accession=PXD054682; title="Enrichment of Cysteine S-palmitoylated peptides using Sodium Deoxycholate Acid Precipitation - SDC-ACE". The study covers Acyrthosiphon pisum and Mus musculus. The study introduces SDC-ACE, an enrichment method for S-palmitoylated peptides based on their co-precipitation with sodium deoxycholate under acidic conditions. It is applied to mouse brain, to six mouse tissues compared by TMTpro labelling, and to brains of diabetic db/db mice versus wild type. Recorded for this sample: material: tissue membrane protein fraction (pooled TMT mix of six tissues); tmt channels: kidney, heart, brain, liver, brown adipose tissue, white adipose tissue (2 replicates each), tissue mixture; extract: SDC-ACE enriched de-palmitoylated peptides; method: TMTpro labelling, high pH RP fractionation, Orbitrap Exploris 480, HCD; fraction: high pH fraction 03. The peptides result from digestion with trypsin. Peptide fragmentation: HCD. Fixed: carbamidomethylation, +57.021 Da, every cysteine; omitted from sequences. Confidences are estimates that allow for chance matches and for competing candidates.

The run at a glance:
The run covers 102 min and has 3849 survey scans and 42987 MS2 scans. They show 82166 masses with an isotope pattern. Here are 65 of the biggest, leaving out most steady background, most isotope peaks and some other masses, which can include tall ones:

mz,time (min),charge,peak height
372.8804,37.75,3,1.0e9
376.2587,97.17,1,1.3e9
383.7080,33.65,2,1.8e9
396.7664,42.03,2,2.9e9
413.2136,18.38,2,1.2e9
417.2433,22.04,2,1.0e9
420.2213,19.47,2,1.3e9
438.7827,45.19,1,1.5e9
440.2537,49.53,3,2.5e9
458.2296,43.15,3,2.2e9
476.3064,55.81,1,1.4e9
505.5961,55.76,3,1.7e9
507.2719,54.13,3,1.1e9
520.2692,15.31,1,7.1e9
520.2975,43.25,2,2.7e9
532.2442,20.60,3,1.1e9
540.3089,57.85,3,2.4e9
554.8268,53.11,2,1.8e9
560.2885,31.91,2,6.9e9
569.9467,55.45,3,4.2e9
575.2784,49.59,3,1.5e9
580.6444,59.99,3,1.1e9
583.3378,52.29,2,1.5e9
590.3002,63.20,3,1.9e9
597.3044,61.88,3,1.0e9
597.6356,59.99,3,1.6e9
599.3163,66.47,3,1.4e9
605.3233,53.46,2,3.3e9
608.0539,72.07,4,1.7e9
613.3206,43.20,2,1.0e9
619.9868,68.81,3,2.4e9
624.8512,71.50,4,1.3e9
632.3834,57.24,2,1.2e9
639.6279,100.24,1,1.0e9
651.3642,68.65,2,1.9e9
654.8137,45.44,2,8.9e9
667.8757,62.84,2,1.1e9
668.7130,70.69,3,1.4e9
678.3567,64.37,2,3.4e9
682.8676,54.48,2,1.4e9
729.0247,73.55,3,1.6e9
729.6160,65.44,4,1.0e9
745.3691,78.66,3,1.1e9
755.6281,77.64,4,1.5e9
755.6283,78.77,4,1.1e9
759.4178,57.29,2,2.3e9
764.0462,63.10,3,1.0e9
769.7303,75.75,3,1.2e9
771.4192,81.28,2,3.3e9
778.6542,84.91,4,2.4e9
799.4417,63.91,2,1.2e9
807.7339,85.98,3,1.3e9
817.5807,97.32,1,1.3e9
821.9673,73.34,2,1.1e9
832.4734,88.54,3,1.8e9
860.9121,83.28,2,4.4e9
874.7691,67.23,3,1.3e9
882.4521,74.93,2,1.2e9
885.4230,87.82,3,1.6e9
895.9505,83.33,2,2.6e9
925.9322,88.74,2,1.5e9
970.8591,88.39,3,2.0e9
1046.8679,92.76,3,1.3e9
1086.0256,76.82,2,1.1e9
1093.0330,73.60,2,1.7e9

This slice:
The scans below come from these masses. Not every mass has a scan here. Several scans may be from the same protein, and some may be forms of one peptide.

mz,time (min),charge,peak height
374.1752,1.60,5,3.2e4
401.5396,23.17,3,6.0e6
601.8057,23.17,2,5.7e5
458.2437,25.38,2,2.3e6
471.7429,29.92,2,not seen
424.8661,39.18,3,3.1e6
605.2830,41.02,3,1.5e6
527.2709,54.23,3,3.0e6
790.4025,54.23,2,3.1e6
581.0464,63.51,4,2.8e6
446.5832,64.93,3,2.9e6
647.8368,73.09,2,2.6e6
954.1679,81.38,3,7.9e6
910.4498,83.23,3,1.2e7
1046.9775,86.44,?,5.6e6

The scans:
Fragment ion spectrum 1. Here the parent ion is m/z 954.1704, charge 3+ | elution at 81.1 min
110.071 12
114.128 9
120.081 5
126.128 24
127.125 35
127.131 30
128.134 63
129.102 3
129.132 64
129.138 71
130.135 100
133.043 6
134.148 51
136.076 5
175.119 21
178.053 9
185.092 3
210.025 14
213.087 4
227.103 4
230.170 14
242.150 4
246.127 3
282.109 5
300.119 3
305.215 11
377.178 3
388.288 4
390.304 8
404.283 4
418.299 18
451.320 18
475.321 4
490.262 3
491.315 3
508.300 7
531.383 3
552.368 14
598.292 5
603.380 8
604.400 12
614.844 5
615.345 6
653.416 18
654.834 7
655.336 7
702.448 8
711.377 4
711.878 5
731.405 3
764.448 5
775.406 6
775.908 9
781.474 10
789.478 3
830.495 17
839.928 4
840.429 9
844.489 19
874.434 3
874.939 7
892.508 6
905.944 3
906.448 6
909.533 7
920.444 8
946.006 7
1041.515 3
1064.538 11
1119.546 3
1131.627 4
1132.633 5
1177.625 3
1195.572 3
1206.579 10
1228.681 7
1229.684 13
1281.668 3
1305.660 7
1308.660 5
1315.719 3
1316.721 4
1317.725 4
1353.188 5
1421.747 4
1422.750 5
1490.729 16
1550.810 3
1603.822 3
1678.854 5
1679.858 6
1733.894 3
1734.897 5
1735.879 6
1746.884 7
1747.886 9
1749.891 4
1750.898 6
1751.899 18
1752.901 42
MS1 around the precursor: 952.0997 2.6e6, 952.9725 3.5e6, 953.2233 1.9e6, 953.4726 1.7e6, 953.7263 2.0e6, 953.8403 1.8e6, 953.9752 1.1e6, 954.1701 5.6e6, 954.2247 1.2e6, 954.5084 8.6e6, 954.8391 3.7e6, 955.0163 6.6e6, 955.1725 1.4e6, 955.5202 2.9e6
Identified fragments: none
Peptide matches: no confident match

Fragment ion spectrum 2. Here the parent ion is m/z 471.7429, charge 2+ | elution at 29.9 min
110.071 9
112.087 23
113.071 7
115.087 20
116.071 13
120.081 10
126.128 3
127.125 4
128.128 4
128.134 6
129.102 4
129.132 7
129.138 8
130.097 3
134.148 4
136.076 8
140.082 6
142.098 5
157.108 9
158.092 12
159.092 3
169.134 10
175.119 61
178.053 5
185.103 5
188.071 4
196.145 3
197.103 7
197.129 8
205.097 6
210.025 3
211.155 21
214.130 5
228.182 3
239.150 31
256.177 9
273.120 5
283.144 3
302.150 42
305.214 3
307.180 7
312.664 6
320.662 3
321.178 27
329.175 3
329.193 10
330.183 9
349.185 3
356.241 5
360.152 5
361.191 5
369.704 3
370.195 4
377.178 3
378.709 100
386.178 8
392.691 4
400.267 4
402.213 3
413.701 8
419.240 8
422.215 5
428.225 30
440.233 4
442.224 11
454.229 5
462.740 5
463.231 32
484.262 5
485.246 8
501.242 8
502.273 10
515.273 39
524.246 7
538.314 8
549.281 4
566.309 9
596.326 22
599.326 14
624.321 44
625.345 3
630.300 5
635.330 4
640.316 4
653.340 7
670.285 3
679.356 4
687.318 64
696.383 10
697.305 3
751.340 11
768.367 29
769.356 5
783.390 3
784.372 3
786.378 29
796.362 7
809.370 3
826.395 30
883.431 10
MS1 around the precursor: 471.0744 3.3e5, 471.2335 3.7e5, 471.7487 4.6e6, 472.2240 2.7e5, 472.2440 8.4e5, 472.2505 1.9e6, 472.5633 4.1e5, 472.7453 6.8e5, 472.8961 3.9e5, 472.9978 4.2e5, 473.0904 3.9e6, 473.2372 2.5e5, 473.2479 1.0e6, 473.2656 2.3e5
Identified fragments:
175.12	y1 +R
377.18	y3 +SD
524.25	y4 +F
786.38	y6 +VY
256.18	b2 +RV
419.24	b3 +Y
566.31	b4 +F
653.34	b5 +S
768.37	b6 +D
157.11	y1-H2O
158.09	y1-NH3
273.12	y2-NH3
360.15	y3-NH3
670.29	y5-NH3
769.36	y6-NH3
239.15	b2-NH3
402.21	b3-NH3
549.28	b4-NH3
635.33	b5-H2O
751.34	b6-NH3
228.18	a2
538.31	a4
625.35	a5
462.74	precursor-H2O++
463.23	precursor-NH3++
112.09	R-NH3 immonium
120.08	F immonium
136.08	Y immonium
Peptide matches: {"RVYFSDR": "confident"}

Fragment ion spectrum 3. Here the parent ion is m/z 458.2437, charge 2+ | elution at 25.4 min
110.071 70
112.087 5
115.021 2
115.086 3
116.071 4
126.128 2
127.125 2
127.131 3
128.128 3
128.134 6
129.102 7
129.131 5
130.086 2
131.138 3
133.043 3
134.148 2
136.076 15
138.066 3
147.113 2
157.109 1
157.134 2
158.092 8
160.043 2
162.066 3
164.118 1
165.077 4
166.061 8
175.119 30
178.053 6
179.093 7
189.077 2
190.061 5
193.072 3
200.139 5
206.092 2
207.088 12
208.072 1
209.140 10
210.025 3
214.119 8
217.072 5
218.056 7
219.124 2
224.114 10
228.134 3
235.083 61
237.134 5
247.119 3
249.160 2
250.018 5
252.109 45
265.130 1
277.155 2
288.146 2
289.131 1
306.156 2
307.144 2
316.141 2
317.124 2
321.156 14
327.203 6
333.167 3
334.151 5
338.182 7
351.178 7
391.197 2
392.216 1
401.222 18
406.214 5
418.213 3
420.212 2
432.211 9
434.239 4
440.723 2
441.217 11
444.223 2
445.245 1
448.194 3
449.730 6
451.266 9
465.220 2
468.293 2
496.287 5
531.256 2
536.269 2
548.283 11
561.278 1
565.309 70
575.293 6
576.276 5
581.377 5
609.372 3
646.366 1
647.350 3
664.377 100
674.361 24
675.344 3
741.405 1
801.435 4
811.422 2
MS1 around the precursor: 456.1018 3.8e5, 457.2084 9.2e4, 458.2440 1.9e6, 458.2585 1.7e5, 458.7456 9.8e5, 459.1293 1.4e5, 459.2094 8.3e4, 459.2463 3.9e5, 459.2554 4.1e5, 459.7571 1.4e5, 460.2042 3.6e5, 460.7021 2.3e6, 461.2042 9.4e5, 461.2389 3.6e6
Identified fragments:
175.12	y1 +R
338.18	y2 +Y
451.27	y3 +L
565.31	y4 +N
664.38	y5 +V
801.44	y6 +H
401.22	y6++
252.11	b2 +NH
351.18	b3 +V
465.22	b4 +N
157.11	y1-H2O
158.09	y1-NH3
321.16	y2-NH3
434.24	y3-NH3
548.28	y4-NH3
647.35	y5-NH3
235.08	b2-NH3
333.17	b3-H2O
334.15	b3-NH3
448.19	b4-NH3
561.28	b5-NH3
224.11	a2
449.73	precursor-NH3++
200.14	NL-CO internal
209.14	HV-CO internal
214.12	VN internal
228.13	NL internal
237.13	HV internal
249.16	LY-CO internal
277.16	LY internal
327.20	VNL internal
391.20	NLY internal
110.07	H immonium
112.09	R-NH3 immonium
136.08	Y immonium
Peptide matches: {"NHVNLYR": "confident"}

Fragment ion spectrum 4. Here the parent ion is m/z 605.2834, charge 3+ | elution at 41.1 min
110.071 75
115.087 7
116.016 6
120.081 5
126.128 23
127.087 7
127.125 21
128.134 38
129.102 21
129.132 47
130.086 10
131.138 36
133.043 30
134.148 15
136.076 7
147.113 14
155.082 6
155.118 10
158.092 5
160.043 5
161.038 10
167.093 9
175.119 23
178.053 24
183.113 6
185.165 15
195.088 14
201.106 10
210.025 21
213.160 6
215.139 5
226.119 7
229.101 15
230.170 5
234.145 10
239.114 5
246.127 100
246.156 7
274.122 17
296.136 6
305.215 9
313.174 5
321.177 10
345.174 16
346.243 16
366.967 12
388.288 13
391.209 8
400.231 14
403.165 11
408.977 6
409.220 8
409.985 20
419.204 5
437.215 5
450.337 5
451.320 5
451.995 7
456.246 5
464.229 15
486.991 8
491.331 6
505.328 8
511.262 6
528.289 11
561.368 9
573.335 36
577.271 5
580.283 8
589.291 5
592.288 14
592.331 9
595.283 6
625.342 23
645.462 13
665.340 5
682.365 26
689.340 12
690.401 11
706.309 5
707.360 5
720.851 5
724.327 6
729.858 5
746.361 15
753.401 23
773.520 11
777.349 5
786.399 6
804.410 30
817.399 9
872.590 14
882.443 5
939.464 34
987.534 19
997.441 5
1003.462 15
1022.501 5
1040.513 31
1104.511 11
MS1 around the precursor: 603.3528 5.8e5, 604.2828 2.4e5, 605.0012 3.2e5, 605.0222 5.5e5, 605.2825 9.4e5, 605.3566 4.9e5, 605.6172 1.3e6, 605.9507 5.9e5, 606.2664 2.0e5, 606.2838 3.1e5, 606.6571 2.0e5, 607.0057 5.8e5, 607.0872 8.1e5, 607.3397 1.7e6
Identified fragments:
175.12	y1 +R
246.16	y2 +A
464.23	y4 +AM[Oxidation]
592.29	y5 +Q
689.34	y6 +P
345.17	y6++
746.36	y7 +G
817.40	y8 +A
1003.46	y10 +GE
1104.51	y11 +T
274.12	b2 +CL
403.17	b3 +E
997.44	b9
158.09	y1-NH3
400.23	y4-CH4SO
528.29	y5-CH4SO
625.34	y6-CH4SO
313.17	y6-CH4SO++
682.37	y7-CH4SO
753.40	y8-CH4SO
882.44	y9-CH4SO
939.46	y10-CH4SO
1040.51	y11-CH4SO
133.04	a1
246.13	a2
226.12	AGP internal
296.14	GHT internal
409.22	LGHT internal
437.22	ELGH internal
110.07	H immonium
Peptide matches: {"CLELGHTGEAGPQAM[Oxidation]AR": "confident"}

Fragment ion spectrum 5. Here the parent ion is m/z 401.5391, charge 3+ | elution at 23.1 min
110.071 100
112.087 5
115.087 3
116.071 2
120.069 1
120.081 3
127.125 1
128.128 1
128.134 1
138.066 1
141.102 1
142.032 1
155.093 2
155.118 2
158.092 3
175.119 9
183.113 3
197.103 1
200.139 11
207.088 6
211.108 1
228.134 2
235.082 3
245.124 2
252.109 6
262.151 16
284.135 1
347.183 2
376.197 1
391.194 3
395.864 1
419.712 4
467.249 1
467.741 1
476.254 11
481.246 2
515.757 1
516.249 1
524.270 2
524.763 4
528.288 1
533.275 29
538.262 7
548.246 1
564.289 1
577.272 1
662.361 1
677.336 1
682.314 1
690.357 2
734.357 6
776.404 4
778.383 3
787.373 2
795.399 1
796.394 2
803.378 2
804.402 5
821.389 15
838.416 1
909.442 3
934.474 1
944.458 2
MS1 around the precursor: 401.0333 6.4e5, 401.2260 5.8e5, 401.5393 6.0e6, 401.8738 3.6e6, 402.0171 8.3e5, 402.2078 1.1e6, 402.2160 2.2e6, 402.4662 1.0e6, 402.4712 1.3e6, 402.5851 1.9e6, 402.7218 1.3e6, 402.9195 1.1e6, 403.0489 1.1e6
Identified fragments:
175.12	y1 +R
262.15	y2 +S
391.19	y3 +E
538.26	y4 +F
376.20	y6++ +GR
838.42	y7 +S
419.71	y7++
476.25	y8++ +L
533.28	y9++ +N
252.11	b2 +HN
158.09	y1-NH3
245.12	y2-NH3
677.34	y5-NH3
734.36	y6-NH3
821.39	y7-NH3
934.47	y8-NH3
467.25	y8-H2O++
467.74	y8-NH3++
524.27	y9-H2O++
524.76	y9-NH3++
235.08	b2-NH3
347.18	b3-H2O
395.86	precursor-NH3+++
200.14	NL-CO internal
228.13	NL internal
110.07	H immonium
112.09	R-NH3 immonium
120.08	F immonium
Peptide matches: {"HNLSGRFESR": "confident"}

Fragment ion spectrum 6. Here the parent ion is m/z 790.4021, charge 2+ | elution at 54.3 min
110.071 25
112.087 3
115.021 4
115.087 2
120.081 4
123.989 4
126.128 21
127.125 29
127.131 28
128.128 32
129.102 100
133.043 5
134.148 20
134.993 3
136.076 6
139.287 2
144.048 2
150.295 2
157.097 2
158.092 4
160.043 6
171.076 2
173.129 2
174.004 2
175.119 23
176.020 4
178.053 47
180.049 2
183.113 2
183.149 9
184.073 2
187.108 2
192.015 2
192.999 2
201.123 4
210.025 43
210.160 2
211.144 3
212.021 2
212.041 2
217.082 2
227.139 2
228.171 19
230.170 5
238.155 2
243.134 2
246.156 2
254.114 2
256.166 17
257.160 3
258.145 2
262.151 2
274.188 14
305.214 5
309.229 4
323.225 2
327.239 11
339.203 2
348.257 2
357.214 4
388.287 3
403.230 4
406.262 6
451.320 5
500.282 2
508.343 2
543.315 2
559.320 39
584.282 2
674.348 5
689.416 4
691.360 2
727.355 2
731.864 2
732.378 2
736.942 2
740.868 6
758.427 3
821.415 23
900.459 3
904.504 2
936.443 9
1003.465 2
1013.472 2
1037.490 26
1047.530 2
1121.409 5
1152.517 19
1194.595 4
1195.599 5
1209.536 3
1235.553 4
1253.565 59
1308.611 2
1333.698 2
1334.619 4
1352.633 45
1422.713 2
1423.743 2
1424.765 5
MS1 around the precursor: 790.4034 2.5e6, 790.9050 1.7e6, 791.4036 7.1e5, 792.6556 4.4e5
Identified fragments:
175.12	y1 +R
274.19	y2 +V
403.23	y3 +E
559.32	y5 +GV
674.35	y6 +D
821.42	y7 +F
936.44	y8 +D
1037.49	y9 +T
1152.52	y10 +D
1253.57	y11 +T
1352.63	y12 +V
740.87	y13++ +K
228.17	b2 +VK
327.24	b3 +V
543.32	b5 +TD
158.09	y1-NH3
257.16	y2-NH3
1235.55	y11-H2O
1334.62	y12-H2O
731.86	y13-H2O++
210.16	b2-H2O
211.14	b2-NH3
309.23	b3-H2O
1003.47	b9-H2O
112.09	R-NH3 immonium
120.08	F immonium
Peptide matches: {"VKVTDTDFDGVEVR": "confident"}

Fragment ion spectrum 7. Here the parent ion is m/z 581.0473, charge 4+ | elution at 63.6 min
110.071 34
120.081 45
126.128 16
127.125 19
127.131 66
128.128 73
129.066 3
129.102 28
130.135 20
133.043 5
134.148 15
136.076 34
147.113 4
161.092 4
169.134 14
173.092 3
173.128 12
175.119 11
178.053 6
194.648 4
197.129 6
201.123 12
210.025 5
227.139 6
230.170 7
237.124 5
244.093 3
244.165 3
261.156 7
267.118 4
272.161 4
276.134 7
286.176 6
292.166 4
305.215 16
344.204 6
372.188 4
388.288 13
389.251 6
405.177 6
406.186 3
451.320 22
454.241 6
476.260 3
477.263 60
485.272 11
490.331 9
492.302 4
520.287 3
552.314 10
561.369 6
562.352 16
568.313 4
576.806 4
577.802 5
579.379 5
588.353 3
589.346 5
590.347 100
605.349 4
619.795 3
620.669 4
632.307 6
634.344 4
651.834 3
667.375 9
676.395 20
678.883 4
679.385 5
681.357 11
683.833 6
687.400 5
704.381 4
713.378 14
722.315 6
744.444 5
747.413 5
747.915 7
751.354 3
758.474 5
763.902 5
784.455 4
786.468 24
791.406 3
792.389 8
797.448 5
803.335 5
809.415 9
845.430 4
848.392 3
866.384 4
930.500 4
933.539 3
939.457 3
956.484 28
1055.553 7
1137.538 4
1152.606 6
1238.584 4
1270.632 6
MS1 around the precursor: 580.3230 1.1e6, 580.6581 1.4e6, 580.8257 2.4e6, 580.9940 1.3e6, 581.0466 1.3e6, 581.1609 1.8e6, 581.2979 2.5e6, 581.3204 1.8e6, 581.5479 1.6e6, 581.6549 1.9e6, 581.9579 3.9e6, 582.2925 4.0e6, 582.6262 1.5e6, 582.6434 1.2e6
Identified fragments: none
Peptide matches: no peptide assigned

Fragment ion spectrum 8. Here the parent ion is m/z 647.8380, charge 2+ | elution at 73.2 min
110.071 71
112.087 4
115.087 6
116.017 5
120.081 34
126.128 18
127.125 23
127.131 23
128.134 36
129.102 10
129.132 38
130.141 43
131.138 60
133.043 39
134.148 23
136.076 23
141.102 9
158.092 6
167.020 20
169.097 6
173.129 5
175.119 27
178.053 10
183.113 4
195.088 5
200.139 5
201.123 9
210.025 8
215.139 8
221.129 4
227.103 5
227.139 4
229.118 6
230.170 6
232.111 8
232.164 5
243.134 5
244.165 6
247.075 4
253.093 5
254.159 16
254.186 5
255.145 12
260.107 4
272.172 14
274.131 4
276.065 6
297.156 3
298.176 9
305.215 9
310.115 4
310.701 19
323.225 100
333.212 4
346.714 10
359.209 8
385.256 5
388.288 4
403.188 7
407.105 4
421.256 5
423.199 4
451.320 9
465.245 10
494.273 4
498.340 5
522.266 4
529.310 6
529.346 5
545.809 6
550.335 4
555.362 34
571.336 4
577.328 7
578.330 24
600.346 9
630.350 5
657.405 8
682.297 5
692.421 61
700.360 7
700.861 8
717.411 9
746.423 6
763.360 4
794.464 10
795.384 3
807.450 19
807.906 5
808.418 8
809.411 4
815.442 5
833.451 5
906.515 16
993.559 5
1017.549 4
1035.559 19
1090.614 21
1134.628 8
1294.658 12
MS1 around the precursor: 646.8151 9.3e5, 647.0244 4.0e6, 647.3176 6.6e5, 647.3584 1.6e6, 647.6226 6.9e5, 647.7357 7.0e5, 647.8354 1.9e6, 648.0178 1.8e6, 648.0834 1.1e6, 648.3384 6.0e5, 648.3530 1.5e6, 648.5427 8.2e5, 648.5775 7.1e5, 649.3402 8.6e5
Identified fragments:
175.12	y1 +R
272.17	y2 +P
385.26	y3 +L
498.34	y4 +L
555.36	y5 +G
692.42	y6 +H
346.71	y6++
807.45	y7 +D
906.52	y8 +V
1035.56	y9 +E
1134.63	y10 +V
260.11	b2 +CV
158.09	y1-NH3
254.16	y2-H2O
255.15	y2-NH3
1017.55	y9-H2O
133.04	a1
232.11	a2
1294.66	precursor
310.12	DHG internal
421.26	HGLL internal
423.20	DHGL internal
110.07	H immonium
112.09	R-NH3 immonium
Peptide matches: {"CVEVDHGLLPR": "fairly confident"}

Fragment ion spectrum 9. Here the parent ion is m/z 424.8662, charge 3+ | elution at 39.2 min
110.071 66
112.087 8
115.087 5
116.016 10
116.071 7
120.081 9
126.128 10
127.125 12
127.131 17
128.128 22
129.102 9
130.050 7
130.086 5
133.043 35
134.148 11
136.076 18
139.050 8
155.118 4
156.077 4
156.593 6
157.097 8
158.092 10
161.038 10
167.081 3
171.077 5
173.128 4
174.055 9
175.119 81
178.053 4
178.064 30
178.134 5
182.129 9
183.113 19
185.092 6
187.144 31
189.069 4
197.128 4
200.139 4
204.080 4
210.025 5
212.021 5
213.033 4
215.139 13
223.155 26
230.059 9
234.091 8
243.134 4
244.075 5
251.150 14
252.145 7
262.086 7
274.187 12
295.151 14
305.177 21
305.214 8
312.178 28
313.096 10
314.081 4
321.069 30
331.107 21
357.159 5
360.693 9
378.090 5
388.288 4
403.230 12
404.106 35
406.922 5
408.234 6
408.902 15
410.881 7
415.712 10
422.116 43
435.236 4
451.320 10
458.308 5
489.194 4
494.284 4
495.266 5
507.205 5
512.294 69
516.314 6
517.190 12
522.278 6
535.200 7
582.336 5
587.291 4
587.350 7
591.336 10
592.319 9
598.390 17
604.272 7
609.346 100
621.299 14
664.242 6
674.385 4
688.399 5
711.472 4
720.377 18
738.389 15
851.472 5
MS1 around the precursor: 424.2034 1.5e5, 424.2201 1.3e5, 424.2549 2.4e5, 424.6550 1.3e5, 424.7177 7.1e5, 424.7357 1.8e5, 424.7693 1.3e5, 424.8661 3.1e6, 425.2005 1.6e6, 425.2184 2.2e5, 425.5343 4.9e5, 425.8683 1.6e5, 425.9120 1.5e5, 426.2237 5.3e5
Identified fragments:
175.12	y1 +R
312.18	y2 +H
156.59	y2++
512.29	y4 +SL
609.35	y5 +P
305.18	y5++
738.39	y6 +E
851.47	y7 +L
321.07	b2 +CC
422.12	b3 +T
535.20	b4 +L
664.24	b5 +E
158.09	y1-NH3
295.15	y2-NH3
408.23	y3-NH3
494.28	y4-H2O
495.27	y4-NH3
591.34	y5-H2O
592.32	y5-NH3
720.38	y6-H2O
360.69	y6-H2O++
404.11	b3-H2O
517.19	b4-H2O
133.04	a1
507.21	a4
157.10	PS-CO internal
167.08	PS-H2O internal
185.09	PS internal
187.14	TL-CO internal
197.13	TL-H2O internal
215.14	TL internal
223.16	LH-CO internal
234.09	CT-CO internal
243.13	LE internal
244.08	CT-H2O internal
251.15	LH internal
262.09	CT internal
435.24	PSLH internal
110.07	H immonium
112.09	R-NH3 immonium
Peptide matches: {"CCTLEPSLHR": "confident"}

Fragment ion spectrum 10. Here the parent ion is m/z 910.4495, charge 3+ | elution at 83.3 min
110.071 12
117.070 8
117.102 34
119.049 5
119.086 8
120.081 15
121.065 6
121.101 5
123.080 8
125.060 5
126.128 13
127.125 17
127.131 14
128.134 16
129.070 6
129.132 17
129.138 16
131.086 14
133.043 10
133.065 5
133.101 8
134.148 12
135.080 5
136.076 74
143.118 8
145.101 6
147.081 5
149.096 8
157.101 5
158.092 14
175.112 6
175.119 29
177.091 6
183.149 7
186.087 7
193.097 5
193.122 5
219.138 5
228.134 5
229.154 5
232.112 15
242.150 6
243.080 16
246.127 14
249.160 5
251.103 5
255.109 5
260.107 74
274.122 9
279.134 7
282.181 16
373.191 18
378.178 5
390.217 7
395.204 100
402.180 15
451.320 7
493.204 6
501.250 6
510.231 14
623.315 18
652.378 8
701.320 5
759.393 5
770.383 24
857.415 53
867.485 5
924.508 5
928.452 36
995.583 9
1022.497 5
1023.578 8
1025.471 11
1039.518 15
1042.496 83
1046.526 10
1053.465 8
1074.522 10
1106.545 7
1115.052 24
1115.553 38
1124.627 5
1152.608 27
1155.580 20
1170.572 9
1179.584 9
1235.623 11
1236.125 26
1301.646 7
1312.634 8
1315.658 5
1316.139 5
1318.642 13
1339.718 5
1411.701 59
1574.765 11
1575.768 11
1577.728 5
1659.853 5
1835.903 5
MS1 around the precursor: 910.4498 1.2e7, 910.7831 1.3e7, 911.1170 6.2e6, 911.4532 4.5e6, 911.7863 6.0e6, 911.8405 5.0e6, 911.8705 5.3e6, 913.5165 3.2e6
Identified fragments:
175.12	y1 +R
395.20	y3 +GY
510.23	y4 +D
623.32	y5 +L
770.38	y6 +F
857.42	y7 +S
928.45	y8 +A
1042.50	y9 +N
1155.58	y10 +I
1318.64	y11 +Y
1577.73	y14 +GSD
1115.05	y20++
1235.62	y22++ +LQ
260.11	b2 +VC
373.19	b3 +L
501.25	b4 +Q
867.49	b7 +PIR
924.51	b8 +G
1023.58	b9 +V
1411.70	b13
1574.77	b14 +Y
158.09	y1-NH3
378.18	y3-NH3
493.20	y4-NH3
1025.47	y9-NH3
1106.55	y20-NH3++
1170.57	y21-NH3++
232.11	a2
995.58	a9
186.09	NA internal
228.13	IN internal
242.15	LQ internal
246.13	CL-CO internal
274.12	CL internal
402.18	CLQ internal
652.38	PIRGVE internal
120.08	F immonium
133.04	C(cam) immonium
136.08	Y immonium
1115.55	y20++ isotope
1236.13	y22++ isotope
1575.77	b14 isotope
Peptide matches: {"VCLQPIRGVEGSDYINASFLDGYR": "leaning", "VCLQPIRGVEGSDYINASFIDGYR": "doubtful"}
The sequence fits with Ile and with Leu.

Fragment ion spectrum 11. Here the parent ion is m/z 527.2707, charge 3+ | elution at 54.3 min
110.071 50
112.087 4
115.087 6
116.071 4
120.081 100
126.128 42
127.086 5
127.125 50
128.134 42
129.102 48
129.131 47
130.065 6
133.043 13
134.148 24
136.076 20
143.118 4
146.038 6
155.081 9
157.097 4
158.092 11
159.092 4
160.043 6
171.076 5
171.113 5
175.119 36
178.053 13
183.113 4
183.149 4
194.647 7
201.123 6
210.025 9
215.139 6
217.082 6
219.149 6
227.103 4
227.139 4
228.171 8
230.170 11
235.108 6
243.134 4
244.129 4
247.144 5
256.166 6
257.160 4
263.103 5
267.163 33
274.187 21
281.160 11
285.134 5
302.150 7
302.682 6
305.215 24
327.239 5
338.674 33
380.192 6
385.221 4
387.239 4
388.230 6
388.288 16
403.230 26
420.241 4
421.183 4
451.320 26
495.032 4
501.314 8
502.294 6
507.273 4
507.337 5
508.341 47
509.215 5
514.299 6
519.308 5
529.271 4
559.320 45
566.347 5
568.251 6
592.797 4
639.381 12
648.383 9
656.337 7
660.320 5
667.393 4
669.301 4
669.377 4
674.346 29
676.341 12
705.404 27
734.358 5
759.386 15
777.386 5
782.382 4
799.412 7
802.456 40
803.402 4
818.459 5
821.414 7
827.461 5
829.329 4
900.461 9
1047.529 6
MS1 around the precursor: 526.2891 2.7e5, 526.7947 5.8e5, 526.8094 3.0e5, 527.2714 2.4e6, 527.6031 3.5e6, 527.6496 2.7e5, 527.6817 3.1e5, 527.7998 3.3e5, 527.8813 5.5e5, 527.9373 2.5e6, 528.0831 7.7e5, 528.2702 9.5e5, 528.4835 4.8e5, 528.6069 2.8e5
Same neutral mass as scan 6, in a different charge state and at about the same time. Recurring here: scan 6's b2, b3, y1, y2, y3, y5, y6 and y7.
Identified fragments:
175.12	y1 +R
274.19	y2 +V
403.23	y3 +E
502.29	y4 +V
559.32	y5 +G
674.35	y6 +D
821.41	y7 +F
228.17	b2 +VK
327.24	b3 +V
759.39	b7
158.09	y1-NH3
257.16	y2-NH3
385.22	y3-H2O
656.34	y6-H2O
803.40	y7-H2O
568.25	y10-NH3++
112.09	R-NH3 immonium
120.08	F immonium
Peptide matches: {"VKVTDTDFDGVEVR": "confident"}

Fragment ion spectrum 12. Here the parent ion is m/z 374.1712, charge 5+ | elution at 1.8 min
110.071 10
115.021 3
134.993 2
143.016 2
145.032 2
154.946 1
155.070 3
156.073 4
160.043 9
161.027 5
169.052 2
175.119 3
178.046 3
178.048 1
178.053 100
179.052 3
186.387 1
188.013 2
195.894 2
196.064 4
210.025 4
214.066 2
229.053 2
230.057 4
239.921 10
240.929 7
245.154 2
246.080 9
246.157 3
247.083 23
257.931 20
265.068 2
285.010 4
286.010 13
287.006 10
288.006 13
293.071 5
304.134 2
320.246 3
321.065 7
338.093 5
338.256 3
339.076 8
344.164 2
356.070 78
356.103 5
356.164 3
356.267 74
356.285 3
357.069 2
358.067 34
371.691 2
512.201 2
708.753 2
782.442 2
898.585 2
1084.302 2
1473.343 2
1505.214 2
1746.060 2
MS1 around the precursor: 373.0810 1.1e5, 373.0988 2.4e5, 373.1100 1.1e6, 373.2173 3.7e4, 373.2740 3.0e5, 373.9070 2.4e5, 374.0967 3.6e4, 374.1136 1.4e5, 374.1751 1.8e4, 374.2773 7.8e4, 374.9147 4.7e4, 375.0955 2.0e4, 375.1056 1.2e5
Identified fragments: none
Peptide matches: no peptide assigned

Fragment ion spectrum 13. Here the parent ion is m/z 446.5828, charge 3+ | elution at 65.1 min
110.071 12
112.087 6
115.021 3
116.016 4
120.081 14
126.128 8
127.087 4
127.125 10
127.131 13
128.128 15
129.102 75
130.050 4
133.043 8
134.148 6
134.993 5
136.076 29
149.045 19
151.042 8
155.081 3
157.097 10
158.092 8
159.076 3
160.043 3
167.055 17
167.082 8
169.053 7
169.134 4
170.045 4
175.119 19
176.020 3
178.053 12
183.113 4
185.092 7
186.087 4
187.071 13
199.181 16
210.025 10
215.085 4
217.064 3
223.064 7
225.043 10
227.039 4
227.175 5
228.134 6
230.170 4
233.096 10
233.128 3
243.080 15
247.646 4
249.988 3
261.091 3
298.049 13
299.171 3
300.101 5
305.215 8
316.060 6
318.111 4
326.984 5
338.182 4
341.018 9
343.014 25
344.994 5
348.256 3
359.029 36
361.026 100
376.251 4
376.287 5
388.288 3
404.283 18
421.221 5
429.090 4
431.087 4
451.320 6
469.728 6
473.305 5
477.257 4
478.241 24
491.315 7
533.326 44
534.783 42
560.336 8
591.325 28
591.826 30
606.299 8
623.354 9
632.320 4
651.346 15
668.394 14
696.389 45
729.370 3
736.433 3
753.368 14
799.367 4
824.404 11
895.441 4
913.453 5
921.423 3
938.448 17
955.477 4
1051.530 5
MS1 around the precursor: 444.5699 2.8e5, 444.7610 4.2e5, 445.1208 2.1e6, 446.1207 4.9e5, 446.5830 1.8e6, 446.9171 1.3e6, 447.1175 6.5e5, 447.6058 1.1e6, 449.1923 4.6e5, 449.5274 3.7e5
Identified fragments:
175.12	y1 +R
338.18	y2 +Y
247.65	y3++ +R
421.22	y6++ +AFE
955.48	y7 +N
478.24	y7++
534.78	y8++ +L
591.33	y9++ +I
157.10	b2 +GV
158.09	y1-NH3
477.26	y3-NH3
606.30	y4-NH3
753.37	y5-NH3
824.40	y6-NH3
938.45	y7-NH3
469.73	y7-NH3++
1051.53	y8-NH3
129.10	a2
299.17	LNA internal
112.09	R-NH3 immonium
120.08	F immonium
136.08	Y immonium
591.83	y9++ isotope
Peptide matches: {"GVILNAFERYR": "confident"}

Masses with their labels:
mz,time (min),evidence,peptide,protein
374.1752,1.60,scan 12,unlabelled,-
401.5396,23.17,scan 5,HNLSGRFESR,Pfas
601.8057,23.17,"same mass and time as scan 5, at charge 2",HNLSGRFESR,Pfas
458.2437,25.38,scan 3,NHVNLYR,Atp8a1
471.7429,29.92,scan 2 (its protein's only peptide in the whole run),RVYFSDR,Cfap20 (rests on one peptide)
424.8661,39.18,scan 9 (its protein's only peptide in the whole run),CCTLEPSLHR,Ddo (rests on one peptide)
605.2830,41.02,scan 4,CLELGHTGEAGPQAM[Oxidation]AR,Pfas
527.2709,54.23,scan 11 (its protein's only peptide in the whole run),VKVTDTDFDGVEVR,Nceh1 (rests on one peptide)
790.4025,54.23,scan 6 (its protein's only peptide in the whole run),VKVTDTDFDGVEVR,Nceh1 (rests on one peptide)
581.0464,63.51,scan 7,unlabelled,-
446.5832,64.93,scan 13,GVILNAFERYR,Mep1b
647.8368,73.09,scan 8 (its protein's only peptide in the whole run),CVEVDHGLLPR,Thrsp (rests on one peptide)
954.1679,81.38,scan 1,unlabelled,-
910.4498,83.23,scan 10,VCLQPIRGVEGSDYINASFLDGYR (I or L uncertain),Ptprs (or a close relative)
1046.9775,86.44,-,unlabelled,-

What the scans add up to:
- Scans 4 and 5: 2 peptides of Phosphoribosylformylglycinamidine synthase (Pfas, Q5SUR0). These scans cover residues 974-990 and 1195-1204 of its 1337 residues.